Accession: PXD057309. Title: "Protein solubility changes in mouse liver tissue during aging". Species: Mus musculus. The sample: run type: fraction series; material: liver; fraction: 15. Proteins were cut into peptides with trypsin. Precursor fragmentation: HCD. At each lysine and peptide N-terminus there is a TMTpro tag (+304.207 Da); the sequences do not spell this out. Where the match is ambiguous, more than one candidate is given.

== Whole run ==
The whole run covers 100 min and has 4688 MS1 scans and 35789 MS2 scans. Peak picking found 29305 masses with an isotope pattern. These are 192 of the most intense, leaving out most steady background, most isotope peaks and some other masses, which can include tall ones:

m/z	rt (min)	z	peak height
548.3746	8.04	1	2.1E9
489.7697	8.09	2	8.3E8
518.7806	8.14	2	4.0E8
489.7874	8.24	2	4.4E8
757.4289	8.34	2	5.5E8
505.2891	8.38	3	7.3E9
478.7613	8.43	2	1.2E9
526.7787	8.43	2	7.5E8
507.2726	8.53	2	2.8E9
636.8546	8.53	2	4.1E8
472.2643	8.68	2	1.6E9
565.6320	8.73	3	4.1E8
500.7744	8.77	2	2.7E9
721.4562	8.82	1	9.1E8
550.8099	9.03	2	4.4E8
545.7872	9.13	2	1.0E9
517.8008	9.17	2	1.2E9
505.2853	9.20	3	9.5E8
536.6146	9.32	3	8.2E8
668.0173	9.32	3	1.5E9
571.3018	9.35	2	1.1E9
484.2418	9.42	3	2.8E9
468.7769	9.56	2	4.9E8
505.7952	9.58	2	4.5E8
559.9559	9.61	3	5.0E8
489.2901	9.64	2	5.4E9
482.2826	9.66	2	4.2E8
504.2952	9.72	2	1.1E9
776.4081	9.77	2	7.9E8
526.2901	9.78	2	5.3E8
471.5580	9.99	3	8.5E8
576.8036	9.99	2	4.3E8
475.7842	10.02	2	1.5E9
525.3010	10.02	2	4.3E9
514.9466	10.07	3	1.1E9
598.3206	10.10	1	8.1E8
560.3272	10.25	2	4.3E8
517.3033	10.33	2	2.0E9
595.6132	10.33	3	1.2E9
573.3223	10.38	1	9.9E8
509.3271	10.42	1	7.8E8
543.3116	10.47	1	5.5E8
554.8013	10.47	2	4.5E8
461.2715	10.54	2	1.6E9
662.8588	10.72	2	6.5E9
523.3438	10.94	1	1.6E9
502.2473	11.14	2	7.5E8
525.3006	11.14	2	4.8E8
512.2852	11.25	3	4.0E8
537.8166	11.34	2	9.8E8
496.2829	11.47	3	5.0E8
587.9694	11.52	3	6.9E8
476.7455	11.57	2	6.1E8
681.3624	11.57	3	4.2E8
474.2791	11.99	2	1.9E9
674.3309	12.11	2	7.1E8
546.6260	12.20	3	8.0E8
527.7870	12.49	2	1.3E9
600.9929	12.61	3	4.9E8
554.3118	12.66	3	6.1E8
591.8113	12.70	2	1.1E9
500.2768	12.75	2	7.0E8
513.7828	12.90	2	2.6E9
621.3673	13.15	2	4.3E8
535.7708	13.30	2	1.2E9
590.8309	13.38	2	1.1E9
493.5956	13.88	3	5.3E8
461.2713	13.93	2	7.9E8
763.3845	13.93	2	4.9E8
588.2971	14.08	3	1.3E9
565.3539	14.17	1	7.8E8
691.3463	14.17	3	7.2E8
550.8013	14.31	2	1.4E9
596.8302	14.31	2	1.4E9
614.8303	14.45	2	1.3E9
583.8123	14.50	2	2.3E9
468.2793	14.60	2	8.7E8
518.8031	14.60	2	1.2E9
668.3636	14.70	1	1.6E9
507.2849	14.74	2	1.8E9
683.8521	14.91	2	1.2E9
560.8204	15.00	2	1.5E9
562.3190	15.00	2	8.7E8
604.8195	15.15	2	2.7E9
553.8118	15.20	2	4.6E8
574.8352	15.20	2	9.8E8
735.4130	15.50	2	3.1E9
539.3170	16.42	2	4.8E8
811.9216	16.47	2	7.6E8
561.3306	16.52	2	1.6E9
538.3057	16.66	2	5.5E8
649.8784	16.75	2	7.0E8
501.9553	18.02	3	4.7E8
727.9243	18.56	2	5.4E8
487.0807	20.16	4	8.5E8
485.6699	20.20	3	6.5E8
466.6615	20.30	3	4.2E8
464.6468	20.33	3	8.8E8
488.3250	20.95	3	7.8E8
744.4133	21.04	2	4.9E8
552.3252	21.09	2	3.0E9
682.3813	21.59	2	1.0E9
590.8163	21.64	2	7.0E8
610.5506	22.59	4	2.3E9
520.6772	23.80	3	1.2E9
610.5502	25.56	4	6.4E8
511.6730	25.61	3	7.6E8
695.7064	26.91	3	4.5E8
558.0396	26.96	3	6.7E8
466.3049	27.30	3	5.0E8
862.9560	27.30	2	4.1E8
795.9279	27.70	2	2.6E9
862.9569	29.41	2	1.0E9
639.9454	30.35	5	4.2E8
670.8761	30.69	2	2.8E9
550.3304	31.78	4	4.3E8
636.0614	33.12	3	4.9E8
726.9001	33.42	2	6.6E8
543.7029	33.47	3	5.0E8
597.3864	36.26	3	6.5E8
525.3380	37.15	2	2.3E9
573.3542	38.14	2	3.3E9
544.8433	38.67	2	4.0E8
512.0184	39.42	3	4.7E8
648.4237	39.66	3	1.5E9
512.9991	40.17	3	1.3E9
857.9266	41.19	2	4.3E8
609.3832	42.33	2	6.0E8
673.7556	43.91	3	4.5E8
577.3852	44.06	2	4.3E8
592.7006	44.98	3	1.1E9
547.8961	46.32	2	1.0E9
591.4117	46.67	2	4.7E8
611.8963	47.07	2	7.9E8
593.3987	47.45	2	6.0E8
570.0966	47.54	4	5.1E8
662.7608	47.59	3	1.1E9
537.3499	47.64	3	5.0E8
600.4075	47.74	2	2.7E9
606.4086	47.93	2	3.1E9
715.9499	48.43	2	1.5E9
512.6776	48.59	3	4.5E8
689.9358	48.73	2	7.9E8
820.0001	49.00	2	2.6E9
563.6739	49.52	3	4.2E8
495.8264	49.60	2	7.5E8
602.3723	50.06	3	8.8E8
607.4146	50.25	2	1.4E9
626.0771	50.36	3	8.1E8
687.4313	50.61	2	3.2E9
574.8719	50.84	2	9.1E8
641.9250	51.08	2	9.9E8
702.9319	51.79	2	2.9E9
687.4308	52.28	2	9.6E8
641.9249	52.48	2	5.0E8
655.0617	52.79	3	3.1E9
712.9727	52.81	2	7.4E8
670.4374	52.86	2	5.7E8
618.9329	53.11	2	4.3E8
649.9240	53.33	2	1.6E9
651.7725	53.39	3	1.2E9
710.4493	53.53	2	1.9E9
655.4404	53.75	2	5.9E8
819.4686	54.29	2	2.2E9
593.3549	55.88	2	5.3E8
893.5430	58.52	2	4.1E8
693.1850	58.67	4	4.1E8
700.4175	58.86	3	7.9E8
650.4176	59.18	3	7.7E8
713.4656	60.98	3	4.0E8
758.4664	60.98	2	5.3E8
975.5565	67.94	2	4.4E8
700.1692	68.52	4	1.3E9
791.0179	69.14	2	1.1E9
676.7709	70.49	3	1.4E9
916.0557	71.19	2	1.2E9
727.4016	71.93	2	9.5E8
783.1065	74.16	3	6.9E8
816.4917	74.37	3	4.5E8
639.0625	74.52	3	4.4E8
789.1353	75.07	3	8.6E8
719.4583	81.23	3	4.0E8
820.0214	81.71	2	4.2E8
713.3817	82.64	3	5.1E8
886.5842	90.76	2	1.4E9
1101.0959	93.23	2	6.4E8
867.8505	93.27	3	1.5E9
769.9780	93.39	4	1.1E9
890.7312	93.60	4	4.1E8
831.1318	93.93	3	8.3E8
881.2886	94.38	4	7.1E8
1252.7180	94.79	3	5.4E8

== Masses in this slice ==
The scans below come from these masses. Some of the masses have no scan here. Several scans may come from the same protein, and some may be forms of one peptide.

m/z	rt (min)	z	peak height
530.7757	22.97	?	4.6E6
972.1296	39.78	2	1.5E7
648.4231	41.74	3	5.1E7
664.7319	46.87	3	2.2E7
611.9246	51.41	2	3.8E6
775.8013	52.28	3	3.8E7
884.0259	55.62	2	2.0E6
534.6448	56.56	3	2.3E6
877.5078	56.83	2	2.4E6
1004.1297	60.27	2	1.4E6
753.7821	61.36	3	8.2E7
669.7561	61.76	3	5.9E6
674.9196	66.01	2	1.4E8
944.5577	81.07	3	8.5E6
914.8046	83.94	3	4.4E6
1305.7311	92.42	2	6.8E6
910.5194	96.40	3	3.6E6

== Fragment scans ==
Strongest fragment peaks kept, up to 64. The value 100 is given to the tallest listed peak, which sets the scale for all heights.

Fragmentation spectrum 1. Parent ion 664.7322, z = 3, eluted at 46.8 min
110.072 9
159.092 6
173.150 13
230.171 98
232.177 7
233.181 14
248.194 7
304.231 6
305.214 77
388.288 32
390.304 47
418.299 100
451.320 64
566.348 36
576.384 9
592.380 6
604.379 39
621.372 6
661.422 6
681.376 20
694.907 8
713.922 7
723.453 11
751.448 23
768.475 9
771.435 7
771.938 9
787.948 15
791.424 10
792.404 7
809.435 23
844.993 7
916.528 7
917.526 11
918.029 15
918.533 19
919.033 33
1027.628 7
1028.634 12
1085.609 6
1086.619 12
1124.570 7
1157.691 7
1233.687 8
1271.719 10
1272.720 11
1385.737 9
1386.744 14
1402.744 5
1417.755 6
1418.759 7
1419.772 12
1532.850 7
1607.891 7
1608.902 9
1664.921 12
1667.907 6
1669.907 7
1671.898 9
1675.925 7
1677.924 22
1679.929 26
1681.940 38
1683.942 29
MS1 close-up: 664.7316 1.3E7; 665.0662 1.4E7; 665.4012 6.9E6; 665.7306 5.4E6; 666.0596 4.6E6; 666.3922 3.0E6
Sequence: LWFKQDDK
Certainty: very high, 99%
Close rivals: none in contention
Protein: Insulin-degrading enzyme (Ide, Q9JHR7)
Peaks accounted for: 159.092: immonium W; 305.214: tag ion; 390.304: a1; 418.299: b1; 451.320: y1; 566.348: y2; 576.384: a2; 592.380: b4++; 604.379: b2; 621.372: y5++; 681.376: y3; 694.907: y6++; 713.922: b6++; 723.453: a3; 751.448: b3; 771.435: b7++; 771.938: b7++ isotope; 787.948: y7++; 791.424: y4-H2O; 792.404: y4-NH3; 809.435: y4

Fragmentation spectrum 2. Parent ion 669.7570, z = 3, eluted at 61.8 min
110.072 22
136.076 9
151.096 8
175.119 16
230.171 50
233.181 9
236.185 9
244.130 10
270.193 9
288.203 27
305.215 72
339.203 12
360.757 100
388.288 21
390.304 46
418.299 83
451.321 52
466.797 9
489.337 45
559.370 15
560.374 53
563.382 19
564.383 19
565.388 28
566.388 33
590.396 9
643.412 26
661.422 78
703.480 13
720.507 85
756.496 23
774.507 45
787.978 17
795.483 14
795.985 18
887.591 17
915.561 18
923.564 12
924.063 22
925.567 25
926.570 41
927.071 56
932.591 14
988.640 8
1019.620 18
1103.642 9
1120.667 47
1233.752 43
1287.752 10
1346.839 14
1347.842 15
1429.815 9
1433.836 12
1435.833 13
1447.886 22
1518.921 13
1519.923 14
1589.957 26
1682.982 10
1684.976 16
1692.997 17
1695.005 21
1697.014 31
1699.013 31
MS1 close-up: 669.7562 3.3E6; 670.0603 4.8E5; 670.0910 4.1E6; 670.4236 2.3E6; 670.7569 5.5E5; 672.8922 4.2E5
Sequence: IAATILTSPDLRK
Certainty: very high, 99%
Close rivals: none in contention
Protein: Aspartate aminotransferase, mitochondrial (Got2, P05202)
Peaks accounted for: 244.130: internal-AAT; 270.193: internal-LR; 305.215: tag ion; 360.757: y3++; 390.304: a1; 418.299: b1; 451.321: y1; 466.797: y5++; 489.337: b2; 560.374: b3; 590.396: y2-NH3; 643.412: b4-H2O; 661.422: b4; 703.480: y3-NH3; 720.507: y3; 756.496: b5-H2O; 774.507: b5; 795.483: y12++; 795.985: y12++ isotope; 887.591: b6; 915.561: y5-NH3; 932.591: y5; 988.640: b7; 1019.620: y6; 1103.642: y7-NH3; 1120.667: y7; 1233.752: y8; 1287.752: b10; 1346.839: y9; 1347.842: y9 isotope; 1447.886: y10; 1518.921: y11; 1519.923: y11 isotope; 1589.957: y12

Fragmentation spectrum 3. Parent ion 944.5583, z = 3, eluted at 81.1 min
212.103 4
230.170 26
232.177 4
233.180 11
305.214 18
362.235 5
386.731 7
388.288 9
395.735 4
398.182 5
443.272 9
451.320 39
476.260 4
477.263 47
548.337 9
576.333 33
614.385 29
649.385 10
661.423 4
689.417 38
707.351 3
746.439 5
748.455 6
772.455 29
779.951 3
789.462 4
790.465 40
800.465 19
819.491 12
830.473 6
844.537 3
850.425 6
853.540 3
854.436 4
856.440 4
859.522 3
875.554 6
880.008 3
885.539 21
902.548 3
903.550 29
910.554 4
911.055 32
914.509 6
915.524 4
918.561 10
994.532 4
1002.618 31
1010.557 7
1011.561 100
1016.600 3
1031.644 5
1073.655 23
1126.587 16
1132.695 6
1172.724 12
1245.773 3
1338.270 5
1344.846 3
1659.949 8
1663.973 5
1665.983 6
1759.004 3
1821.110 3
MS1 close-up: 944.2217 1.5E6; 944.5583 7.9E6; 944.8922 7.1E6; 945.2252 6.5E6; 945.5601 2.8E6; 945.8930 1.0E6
Sequence: GDVLTIVAVTKDPNWYK
Certainty: very high, 99%
Close rivals: none in contention
Protein: Tyrosine-protein kinase CSK (Csk, P41241)
Peaks accounted for: 212.103: internal-PN; 305.214: tag ion; 362.235: b1; 398.182: internal-PNW; 451.320: y1; 477.263: b2; 548.337: a3; 576.333: b3; 614.385: y2; 649.385: internal-TKD; 661.423: a4; 689.417: b4; 746.439: internal-TKDP; 748.455: internal-VTKD; 772.455: b5-H2O; 779.951: y7++; 790.465: b5; 800.465: y3; 830.473: y8++; 844.537: b11-H2O++; 853.540: b11++; 875.554: a6; 880.008: y9++; 885.539: b6-H2O; 902.548: b12-NH3++; 903.550: b6; 911.055: b12++; 914.509: y4; 915.524: y10++; 994.532: y5-NH3; 1002.618: b7; 1011.561: y5; 1016.600: b14++; 1073.655: b8; 1126.587: y6; 1172.724: b9; 1659.949: y8; 1759.004: y9; 1821.110: b12

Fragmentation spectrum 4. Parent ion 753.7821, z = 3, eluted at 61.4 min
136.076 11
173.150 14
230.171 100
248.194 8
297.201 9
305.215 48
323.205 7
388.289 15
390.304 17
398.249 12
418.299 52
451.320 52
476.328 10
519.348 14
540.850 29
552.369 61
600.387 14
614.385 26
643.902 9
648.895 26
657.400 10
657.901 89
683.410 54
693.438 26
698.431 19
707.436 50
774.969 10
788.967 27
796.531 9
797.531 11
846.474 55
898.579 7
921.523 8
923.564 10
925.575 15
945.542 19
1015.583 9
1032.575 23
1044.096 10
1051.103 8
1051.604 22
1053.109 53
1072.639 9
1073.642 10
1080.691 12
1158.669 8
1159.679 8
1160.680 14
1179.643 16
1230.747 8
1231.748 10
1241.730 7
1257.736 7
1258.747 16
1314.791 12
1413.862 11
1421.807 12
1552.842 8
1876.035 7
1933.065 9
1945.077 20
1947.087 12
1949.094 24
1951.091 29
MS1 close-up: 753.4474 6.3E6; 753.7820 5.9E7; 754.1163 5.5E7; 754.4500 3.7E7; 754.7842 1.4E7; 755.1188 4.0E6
Sequence: LTKEFSVYMTK
Certainty: very high, 99%
Close rivals: none in contention
Protein: Aspartate aminotransferase, mitochondrial (Got2, P05202)
Peaks accounted for: 136.076: immonium Y; 305.215: tag ion; 390.304: a1; 418.299: b1; 451.320: y1; 476.328: b3++; 519.348: b2; 540.850: b4++; 552.369: y2; 614.385: b5++; 648.895: b6-H2O++; 657.901: b6++; 683.410: y3; 698.431: b7-H2O++; 707.436: b7++; 788.967: b8++; 846.474: y4; 921.523: y10++; 945.542: y5; 1032.575: y6; 1080.691: b4; 1179.643: y7; 1314.791: b6; 1413.862: b7

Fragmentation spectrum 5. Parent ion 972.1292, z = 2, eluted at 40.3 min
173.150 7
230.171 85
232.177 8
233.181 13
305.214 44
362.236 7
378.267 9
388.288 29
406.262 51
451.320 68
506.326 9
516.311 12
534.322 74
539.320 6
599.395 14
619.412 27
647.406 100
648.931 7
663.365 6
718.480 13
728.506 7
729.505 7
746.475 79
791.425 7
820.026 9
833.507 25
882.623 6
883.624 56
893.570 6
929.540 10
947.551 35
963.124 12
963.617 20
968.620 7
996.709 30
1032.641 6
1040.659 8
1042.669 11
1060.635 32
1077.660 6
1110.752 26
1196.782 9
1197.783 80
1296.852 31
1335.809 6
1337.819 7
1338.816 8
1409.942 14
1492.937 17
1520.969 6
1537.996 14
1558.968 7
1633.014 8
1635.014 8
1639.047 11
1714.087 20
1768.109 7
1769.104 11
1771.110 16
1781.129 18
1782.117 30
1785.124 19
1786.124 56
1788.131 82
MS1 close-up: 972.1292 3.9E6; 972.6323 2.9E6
Sequence: TQLVSNLKK
Certainty: very high, 99%
Close rivals: none in contention
Protein: Aspartate aminotransferase, mitochondrial (Got2, P05202)
Peaks accounted for: 305.214: tag ion; 378.267: a1; 406.262: b1; 451.320: y1; 506.326: a2; 516.311: b2-H2O; 534.322: b2; 599.395: y5++; 619.412: a3; 647.406: b3; 648.931: y6++; 718.480: a4; 746.475: b4; 833.507: b5; 883.624: y2; 929.540: b6-H2O; 947.551: b6; 963.124: p-H2O++; 963.617: p-NH3++; 996.709: y3; 1032.641: a7; 1060.635: b7; 1110.752: y4; 1197.783: y5; 1296.852: y6; 1409.942: y7; 1492.937: b8; 1520.969: y8-NH3; 1537.996: y8

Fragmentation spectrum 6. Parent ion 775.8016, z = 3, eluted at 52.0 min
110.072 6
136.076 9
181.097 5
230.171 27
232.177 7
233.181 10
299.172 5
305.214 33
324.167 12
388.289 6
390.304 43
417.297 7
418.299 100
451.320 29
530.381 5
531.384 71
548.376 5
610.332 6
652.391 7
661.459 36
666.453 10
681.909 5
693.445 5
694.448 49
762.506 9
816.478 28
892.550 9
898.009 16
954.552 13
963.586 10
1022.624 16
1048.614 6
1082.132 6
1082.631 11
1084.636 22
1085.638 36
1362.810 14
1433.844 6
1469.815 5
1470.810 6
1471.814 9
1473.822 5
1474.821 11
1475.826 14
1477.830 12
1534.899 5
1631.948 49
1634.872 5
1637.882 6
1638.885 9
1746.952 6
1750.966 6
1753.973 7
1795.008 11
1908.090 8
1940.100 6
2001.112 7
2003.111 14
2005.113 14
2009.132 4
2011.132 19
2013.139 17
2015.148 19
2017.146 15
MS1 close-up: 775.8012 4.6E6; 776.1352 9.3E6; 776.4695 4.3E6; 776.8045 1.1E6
Sequence: IIYPTAPSRPYTPLK
Certainty: very high, 99%
Close rivals: none in contention
Protein: Lysophospholipase-like protein 1 (Lyplal1, Q3UFF7)
Peaks accounted for: 136.076: immonium Y; 305.214: tag ion; 390.304: a1; 418.299: b1; 451.320: y1; 531.384: b2; 610.332: internal-PTAPSR; 652.391: b9++; 661.459: y3; 666.453: a3; 681.909: y9++; 694.448: b3; 762.506: y4; 816.478: y12++; 892.550: b5; 898.009: y13++; 954.552: y14++; 963.586: b6; 1022.624: y6; 1362.810: y9; 1433.844: y10; 1534.899: y11; 1631.948: y12; 1795.008: y13; 1908.090: y14

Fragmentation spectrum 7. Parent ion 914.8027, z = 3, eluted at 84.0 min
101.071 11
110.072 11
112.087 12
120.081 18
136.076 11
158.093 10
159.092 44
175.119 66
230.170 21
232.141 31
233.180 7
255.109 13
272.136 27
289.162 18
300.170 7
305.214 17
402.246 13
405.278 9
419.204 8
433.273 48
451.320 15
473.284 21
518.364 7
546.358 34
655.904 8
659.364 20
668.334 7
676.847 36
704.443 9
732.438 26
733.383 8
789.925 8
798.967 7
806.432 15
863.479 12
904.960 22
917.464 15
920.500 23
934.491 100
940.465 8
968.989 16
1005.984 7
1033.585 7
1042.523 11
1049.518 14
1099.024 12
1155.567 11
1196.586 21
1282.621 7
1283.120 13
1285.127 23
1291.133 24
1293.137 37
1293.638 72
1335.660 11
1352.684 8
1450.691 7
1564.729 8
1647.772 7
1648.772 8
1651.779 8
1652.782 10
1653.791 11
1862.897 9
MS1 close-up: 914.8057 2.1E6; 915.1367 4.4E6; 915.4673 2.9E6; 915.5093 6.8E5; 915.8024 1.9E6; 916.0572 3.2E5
Sequence: QLWMGLQNDRFDQFWAINR
Certainty: very high, 99%
Close rivals: none in contention
Protein: Autophagy protein 5 (Atg5, Q99J83)
Peaks accounted for: 101.071: immonium Q; 112.087: immonium R-NH3; 120.081: immonium F; 158.093: y1-NH3; 159.092: immonium W; 175.119: y1; 272.136: y2-NH3; 289.162: y2; 300.170: internal-LW; 305.214: tag ion; 402.246: y3; 405.278: a1; 419.204: internal-DRF; 433.273: b1; 473.284: y4; 518.364: a2; 546.358: b2; 659.364: y5; 668.334: y10-NH3++; 676.847: y10++; 704.443: a3; 732.438: b3; 806.432: y6; 863.479: b4; 904.960: b12++; 917.464: y7-NH3; 920.500: b5; 934.491: y7; 940.465: y15++; 968.989: b13++; 1005.984: y16++; 1033.585: b6; 1042.523: b14++; 1049.518: y8; 1099.024: y17++; 1155.567: y18++; 1196.586: y9; 1335.660: y10-NH3; 1352.684: y10; 1450.691: y11-NH3; 1564.729: y12-NH3; 1862.897: y15-NH3

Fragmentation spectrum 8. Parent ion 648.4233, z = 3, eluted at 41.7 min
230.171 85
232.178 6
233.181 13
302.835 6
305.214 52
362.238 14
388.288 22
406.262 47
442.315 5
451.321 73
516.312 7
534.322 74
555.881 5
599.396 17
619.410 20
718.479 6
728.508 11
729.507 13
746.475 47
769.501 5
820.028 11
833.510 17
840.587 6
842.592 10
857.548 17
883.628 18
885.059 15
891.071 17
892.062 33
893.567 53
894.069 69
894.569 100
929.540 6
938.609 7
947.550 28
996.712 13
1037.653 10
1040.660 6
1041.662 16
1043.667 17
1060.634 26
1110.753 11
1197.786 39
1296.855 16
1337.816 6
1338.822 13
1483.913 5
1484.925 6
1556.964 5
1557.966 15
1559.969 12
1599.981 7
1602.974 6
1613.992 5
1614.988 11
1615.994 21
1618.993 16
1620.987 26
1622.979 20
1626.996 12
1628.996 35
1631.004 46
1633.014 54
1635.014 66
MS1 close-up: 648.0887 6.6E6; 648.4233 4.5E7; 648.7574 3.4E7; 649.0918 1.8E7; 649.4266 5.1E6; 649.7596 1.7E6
The same neutral mass as scan 5, in a different charge state. Recurring here: scan 5's b7, y1, y2, y3, y4, y5, y5++ and y6.
Sequence: TQLVSNLKK
Certainty: very high, 99%
Close rivals: none in contention
Protein: Aspartate aminotransferase, mitochondrial (Got2, P05202)
Peaks accounted for: 305.214: tag ion; 406.262: b1; 442.315: y2++; 451.321: y1; 516.312: b2-H2O; 534.322: b2; 555.881: y4++; 599.396: y5++; 619.410: a3; 718.479: a4; 746.475: b4; 769.501: y8++; 833.510: b5; 883.628: y2; 929.540: b6-H2O; 947.550: b6; 996.712: y3; 1060.634: b7; 1110.753: y4; 1197.786: y5; 1296.855: y6

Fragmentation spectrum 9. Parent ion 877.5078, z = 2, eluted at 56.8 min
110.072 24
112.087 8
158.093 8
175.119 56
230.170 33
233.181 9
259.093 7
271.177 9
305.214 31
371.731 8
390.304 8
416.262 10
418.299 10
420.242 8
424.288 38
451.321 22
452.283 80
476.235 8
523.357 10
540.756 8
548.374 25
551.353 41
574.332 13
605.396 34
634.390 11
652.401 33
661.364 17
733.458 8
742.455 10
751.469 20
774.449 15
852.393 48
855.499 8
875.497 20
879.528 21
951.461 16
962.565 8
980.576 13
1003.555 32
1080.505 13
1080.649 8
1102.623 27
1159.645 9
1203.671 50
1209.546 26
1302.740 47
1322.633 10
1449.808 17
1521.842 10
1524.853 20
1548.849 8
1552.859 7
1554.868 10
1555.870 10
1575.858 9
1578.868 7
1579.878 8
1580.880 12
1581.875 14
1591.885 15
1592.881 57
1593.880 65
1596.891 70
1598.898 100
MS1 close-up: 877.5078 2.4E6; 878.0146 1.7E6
Sequence: FVTVQTISGTGALR
Certainty: high, 90%
Close rivals: none in contention
Protein: Aspartate aminotransferase, mitochondrial (Got2, P05202)
Peaks accounted for: 112.087: immonium R-NH3; 158.093: y1-NH3; 175.119: y1; 271.177: y2-NH3; 305.214: tag ion; 416.262: y4; 424.288: a1; 452.283: b1; 523.357: a2; 551.353: b2; 574.332: y6; 634.390: b3-H2O; 652.401: b3; 661.364: y7; 733.458: b4-H2O; 751.469: b4; 774.449: y8; 875.497: y9; 879.528: b5; 962.565: b6-H2O; 980.576: b6; 1003.555: y10; 1102.623: y11; 1203.671: y12; 1302.740: y13

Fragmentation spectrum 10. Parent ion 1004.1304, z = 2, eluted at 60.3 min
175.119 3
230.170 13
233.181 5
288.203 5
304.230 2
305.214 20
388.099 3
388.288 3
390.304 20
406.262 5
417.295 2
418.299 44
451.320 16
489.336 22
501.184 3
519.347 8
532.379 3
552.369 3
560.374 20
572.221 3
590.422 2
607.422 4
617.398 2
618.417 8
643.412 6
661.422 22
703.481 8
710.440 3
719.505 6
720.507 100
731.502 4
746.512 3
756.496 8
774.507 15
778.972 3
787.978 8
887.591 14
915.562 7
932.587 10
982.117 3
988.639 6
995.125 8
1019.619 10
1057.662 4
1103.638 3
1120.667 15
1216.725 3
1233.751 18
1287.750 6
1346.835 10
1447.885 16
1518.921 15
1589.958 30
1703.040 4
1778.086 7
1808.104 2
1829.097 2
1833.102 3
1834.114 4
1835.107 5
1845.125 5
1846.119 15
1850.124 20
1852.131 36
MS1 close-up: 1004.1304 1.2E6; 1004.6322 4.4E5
The same neutral mass as scan 2, at another charge, but 2 min earlier. Shared peaks include that scan's y5, y6, y7, y8, y9, y10, y11 and y12.
Sequence: IAATILTSPDLRK
Certainty: very high, 99%
Close rivals: none in contention
Protein: Aspartate aminotransferase, mitochondrial (Got2, P05202)
Peaks accounted for: 305.214: tag ion; 390.304: a1; 418.299: b1; 451.320: y1; 489.336: b2; 532.379: a3; 560.374: b3; 607.422: y2; 643.412: b4-H2O; 661.422: b4; 703.481: y3-NH3; 720.507: y3; 746.512: a5; 756.496: b5-H2O; 774.507: b5; 778.972: b12++; 887.591: b6; 915.562: y5-NH3; 932.587: y5; 988.639: b7; 995.125: p-H2O++; 1019.619: y6; 1057.662: b8-H2O; 1103.638: y7-NH3; 1120.667: y7; 1216.725: y8-NH3; 1233.751: y8; 1287.750: b10; 1346.835: y9; 1447.885: y10; 1518.921: y11; 1589.958: y12

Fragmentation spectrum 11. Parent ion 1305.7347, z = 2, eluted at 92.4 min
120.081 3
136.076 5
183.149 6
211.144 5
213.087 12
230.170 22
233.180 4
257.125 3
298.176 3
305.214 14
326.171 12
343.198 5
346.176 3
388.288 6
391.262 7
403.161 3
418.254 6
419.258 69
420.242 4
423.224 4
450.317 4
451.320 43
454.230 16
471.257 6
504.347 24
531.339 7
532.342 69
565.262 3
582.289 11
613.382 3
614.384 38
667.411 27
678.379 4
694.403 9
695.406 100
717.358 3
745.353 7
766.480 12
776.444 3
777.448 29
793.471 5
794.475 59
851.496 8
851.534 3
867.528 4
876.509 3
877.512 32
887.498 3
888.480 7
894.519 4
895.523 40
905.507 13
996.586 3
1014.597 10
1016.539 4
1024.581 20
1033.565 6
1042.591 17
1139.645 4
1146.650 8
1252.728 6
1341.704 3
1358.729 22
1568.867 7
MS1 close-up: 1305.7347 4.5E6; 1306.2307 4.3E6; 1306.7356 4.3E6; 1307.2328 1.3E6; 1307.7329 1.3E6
Sequence: NLYVTFPIPDLQQYYK
Certainty: very high, 99%
Close rivals: none in contention
Protein: Insulin-degrading enzyme (Ide, Q9JHR7)
Peaks accounted for: 120.081: immonium F; 136.076: immonium Y; 183.149: internal-PI-CO; 211.144: internal-PI; 213.087: internal-PD; 257.125: internal-QQ; 305.214: tag ion; 326.171: internal-IPD; 346.176: internal-TFP; 391.262: a1; 419.258: b1; 423.224: internal-PIPD; 451.320: y1; 454.230: internal-PDLQ; 504.347: a2; 532.342: b2; 582.289: internal-PDLQQ; 614.384: y2; 667.411: a3; 678.379: b3-NH3; 695.406: b3; 745.353: internal-PDLQQY; 766.480: a4; 777.448: y3; 794.475: b4; 867.528: a5; 877.512: b5-H2O; 887.498: y4-H2O; 888.480: y4-NH3; 895.523: b5; 905.507: y4; 1014.597: a6; 1016.539: y5-NH3; 1024.581: b6-H2O; 1033.565: y5; 1042.591: b6; 1139.645: b7; 1146.650: y6; 1252.728: b8; 1341.704: y8-NH3; 1358.729: y8; 1568.867: y10

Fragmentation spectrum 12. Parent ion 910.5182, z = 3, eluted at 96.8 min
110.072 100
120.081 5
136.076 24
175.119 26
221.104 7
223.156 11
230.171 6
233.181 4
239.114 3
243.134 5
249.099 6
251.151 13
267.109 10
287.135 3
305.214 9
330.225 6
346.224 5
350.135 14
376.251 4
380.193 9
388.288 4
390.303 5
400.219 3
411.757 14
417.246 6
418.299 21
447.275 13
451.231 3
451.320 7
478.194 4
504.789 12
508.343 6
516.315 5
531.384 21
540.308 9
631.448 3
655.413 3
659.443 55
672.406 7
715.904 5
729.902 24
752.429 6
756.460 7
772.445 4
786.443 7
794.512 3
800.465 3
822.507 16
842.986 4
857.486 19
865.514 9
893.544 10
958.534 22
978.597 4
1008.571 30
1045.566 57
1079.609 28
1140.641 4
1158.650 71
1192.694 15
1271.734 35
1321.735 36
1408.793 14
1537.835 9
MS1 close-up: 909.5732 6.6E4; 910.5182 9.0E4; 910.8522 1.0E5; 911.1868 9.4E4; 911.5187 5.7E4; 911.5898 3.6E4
Sequence: LLQYADALEHLLSTGQGVVLER
Certainty: high, 90%
Close rivals: none in contention
Protein: NADH dehydrogenase [ubiquinone] 1 alpha subcomplex subunit 10, mitochondrial (Ndufa10, Q99LC3)
Peaks accounted for: 110.072: immonium H; 136.076: immonium Y; 175.119: y1; 223.156: internal-HL-CO; 239.114: internal-EH-CO; 243.134: internal-LE; 249.099: internal-EH-H2O; 251.151: internal-HL; 267.109: internal-EH; 287.135: y2-NH3; 305.214: tag ion; 350.135: internal-YAD; 380.193: internal-LEH; 390.303: a1; 400.219: y3-NH3; 417.246: y3; 418.299: b1; 451.231: internal-ALEH; 478.194: internal-QYAD; 516.315: y4; 531.384: b2; 631.448: a3; 659.443: b3; 672.406: y6; 729.902: b10++; 786.443: b11++; 794.512: a4; 800.465: y7; 822.507: b4; 842.986: b12++; 857.486: y8; 893.544: b5; 958.534: y9; 1008.571: b6; 1045.566: y10; 1079.609: b7; 1140.641: y11-H2O; 1158.650: y11; 1192.694: b8; 1271.734: y12; 1321.735: b9; 1408.793: y13; 1537.835: y14

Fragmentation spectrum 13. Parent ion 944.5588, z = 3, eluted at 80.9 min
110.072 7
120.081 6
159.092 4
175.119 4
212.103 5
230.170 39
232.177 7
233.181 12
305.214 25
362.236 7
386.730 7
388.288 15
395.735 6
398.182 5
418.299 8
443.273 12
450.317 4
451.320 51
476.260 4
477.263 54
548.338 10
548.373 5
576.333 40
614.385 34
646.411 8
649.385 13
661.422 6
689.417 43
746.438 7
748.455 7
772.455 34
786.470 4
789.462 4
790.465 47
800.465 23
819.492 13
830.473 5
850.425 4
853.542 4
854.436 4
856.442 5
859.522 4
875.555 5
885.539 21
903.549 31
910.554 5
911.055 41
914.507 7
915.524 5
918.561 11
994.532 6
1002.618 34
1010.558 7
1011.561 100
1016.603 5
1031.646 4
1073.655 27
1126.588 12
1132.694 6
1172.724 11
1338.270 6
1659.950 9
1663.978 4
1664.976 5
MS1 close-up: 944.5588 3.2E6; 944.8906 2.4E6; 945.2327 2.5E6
Same precursor as scan 3 and at about the same time. Recurring here: scan 3's y2, y3, y4, y5, y6, y8, y8++ and y10++.
Sequence: GDVLTIVAVTKDPNWYK
Certainty: very high, 99%
Close rivals: none in contention
Protein: Tyrosine-protein kinase CSK (Csk, P41241)
Peaks accounted for: 159.092: immonium W; 212.103: internal-PN; 305.214: tag ion; 362.236: b1; 398.182: internal-PNW; 451.320: y1; 477.263: b2; 548.338: a3; 576.333: b3; 614.385: y2; 649.385: internal-TKD; 661.422: a4; 689.417: b4; 746.438: internal-TKDP; 748.455: internal-VTKD; 772.455: b5-H2O; 790.465: b5; 800.465: y3; 830.473: y8++; 853.542: b11++; 875.555: a6; 885.539: b6-H2O; 903.549: b6; 911.055: b12++; 914.507: y4; 915.524: y10++; 994.532: y5-NH3; 1002.618: b7; 1011.561: y5; 1016.603: b14++; 1073.655: b8; 1126.588: y6; 1172.724: b9; 1659.950: y8

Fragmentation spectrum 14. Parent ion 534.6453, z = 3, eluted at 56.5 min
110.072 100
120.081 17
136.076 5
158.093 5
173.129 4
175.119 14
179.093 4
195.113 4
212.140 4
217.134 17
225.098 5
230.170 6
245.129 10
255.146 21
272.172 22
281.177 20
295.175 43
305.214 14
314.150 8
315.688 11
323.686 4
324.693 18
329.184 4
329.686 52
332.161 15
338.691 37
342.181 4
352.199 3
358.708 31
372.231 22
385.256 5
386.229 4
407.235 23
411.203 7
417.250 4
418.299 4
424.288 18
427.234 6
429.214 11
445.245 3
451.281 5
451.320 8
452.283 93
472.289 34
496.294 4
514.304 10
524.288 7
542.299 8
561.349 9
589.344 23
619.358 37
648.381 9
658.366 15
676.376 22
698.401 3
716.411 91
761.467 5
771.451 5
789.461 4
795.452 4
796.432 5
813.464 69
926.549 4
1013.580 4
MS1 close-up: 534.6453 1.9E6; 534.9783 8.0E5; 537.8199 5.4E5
Sequence: FHSLPPFSIPR
Certainty: very high, 99%
Close rivals: none in contention
Protein: Membrane-associated phosphatidylinositol transfer protein 2 (Pitpnm2, Q6ZPQ6)
Peaks accounted for: 110.072: immonium H; 120.081: immonium F; 158.093: y1-NH3; 175.119: y1; 195.113: internal-PP; 217.134: internal-PF-CO; 225.098: internal-HS; 245.129: internal-PF; 255.146: y2-NH3; 272.172: y2; 295.175: b2++; 305.214: tag ion; 314.150: internal-PFS-H2O; 329.686: b3-H2O++; 332.161: internal-PFS; 338.691: b3++; 342.181: internal-PPF; 358.708: y6++; 385.256: y3; 386.229: b4-H2O++; 407.235: y7++; 424.288: a1; 429.214: internal-PPFS; 445.245: internal-PFSI; 452.283: b1; 472.289: y4; 542.299: internal-PPFSI; 561.349: a2; 589.344: b2; 619.358: y5; 648.381: a3; 658.366: b3-H2O; 676.376: b3; 698.401: y6-H2O; 716.411: y6; 761.467: a4; 771.451: b4-H2O; 789.461: b4; 795.452: y7-H2O; 796.432: y7-NH3; 813.464: y7; 926.549: y8; 1013.580: y9

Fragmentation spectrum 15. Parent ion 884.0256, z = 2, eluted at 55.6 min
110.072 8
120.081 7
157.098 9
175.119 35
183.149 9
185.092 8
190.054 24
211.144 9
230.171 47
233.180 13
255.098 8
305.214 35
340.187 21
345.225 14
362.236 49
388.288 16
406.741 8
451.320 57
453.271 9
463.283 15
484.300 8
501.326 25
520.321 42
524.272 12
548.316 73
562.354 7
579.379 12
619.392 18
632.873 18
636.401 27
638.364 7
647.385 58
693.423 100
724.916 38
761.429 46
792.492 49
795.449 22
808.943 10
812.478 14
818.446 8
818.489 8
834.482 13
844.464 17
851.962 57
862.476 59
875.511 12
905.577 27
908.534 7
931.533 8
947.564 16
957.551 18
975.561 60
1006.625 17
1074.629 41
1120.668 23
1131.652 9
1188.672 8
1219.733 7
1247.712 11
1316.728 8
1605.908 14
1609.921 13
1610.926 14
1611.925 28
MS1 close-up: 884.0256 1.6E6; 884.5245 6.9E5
Sequence: GWVNTLVGGQK
Certainty: very high, 99%
Close rivals: none in contention
Protein: Insulin-degrading enzyme (Ide, Q9JHR7)
Peaks accounted for: 157.098: internal-VG; 305.214: tag ion; 362.236: b1; 451.320: y1; 520.321: a2; 548.316: b2; 562.354: y2-NH3; 579.379: y2; 619.392: a3; 636.401: y3; 647.385: b3; 693.423: y4; 761.429: b4; 792.492: y5; 834.482: a5; 844.464: b5-H2O; 862.476: b5; 875.511: p-NH3++; 905.577: y6; 947.564: a6; 957.551: b6-H2O; 975.561: b6; 1006.625: y7; 1074.629: b7; 1120.668: y8; 1131.652: b8; 1188.672: b9; 1219.733: y9; 1316.728: b10

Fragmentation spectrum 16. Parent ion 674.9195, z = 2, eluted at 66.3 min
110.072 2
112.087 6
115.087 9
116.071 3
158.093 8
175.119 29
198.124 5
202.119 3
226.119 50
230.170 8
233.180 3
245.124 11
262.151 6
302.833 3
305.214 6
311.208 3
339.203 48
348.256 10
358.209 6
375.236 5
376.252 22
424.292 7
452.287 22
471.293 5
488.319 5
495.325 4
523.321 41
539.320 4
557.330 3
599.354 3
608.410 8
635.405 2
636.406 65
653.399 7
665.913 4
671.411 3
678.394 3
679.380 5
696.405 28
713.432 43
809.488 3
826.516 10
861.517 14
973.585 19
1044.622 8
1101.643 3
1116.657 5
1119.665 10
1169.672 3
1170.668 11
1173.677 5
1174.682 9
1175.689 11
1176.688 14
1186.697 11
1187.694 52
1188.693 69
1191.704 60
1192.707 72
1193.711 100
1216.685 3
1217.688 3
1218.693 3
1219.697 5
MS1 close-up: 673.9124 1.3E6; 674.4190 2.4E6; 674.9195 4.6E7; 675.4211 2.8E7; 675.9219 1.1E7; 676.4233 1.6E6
Sequence: AFIPQLLSR
Certainty: very high, 99%
Close rivals: none in contention
Protein: Insulin-degrading enzyme (Ide, Q9JHR7)
Peaks accounted for: 112.087: immonium R-NH3; 158.093: y1-NH3; 175.119: y1; 245.124: y2-NH3; 262.151: y2; 305.214: tag ion; 339.203: internal-IPQ; 348.256: a1; 358.209: y3-NH3; 375.236: y3; 376.252: b1; 452.287: internal-IPQL; 471.293: y4-NH3; 488.319: y4; 495.325: a2; 523.321: b2; 539.320: internal-PQLLS; 599.354: y5-NH3; 608.410: a3; 636.406: b3; 665.913: p-H2O++; 696.405: y6-NH3; 713.432: y6; 809.488: y7-NH3; 826.516: y7; 861.517: b5; 973.585: y8

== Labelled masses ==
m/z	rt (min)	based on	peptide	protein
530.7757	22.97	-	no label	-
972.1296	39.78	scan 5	TQLVSNLKK	Got2
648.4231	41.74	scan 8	TQLVSNLKK	Got2
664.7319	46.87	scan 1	LWFKQDDK	Ide
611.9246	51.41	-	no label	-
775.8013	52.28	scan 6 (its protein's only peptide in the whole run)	IIYPTAPSRPYTPLK	Lyplal1 (rests on one peptide)
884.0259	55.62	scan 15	GWVNTLVGGQK	Ide
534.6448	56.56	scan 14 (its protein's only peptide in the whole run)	FHSLPPFSIPR	Pitpnm2 (rests on one peptide)
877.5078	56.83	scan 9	FVTVQTISGTGALR	Got2
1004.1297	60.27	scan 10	IAATILTSPDLRK	Got2
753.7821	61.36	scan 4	LTKEFSVYMTK	Got2
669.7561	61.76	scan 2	IAATILTSPDLRK	Got2
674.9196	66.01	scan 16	AFIPQLLSR	Ide
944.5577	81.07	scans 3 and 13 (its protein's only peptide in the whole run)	GDVLTIVAVTKDPNWYK	Csk (rests on one peptide)
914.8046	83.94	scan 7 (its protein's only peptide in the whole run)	QLWMGLQNDRFDQFWAINR	Atg5 (rests on one peptide)
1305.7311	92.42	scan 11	NLYVTFPIPDLQQYYK	Ide
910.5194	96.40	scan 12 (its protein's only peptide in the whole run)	LLQYADALEHLLSTGQGVVLER	Ndufa10 (rests on one peptide)

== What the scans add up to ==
- Scans 1, 11, 15 and 16: 4 peptides of Insulin-degrading enzyme (Ide, Q9JHR7). These scans cover residues 312-327, 354-364, 559-566 and 714-722 of its 1019 residues.
- Scans 2, 4, 5, 8, 9 and 10: 4 peptides of Aspartate aminotransferase, mitochondrial (Got2, P05202). These scans cover residues 126-139, 326-338, 356-364 and 394-404 of its 430 residues.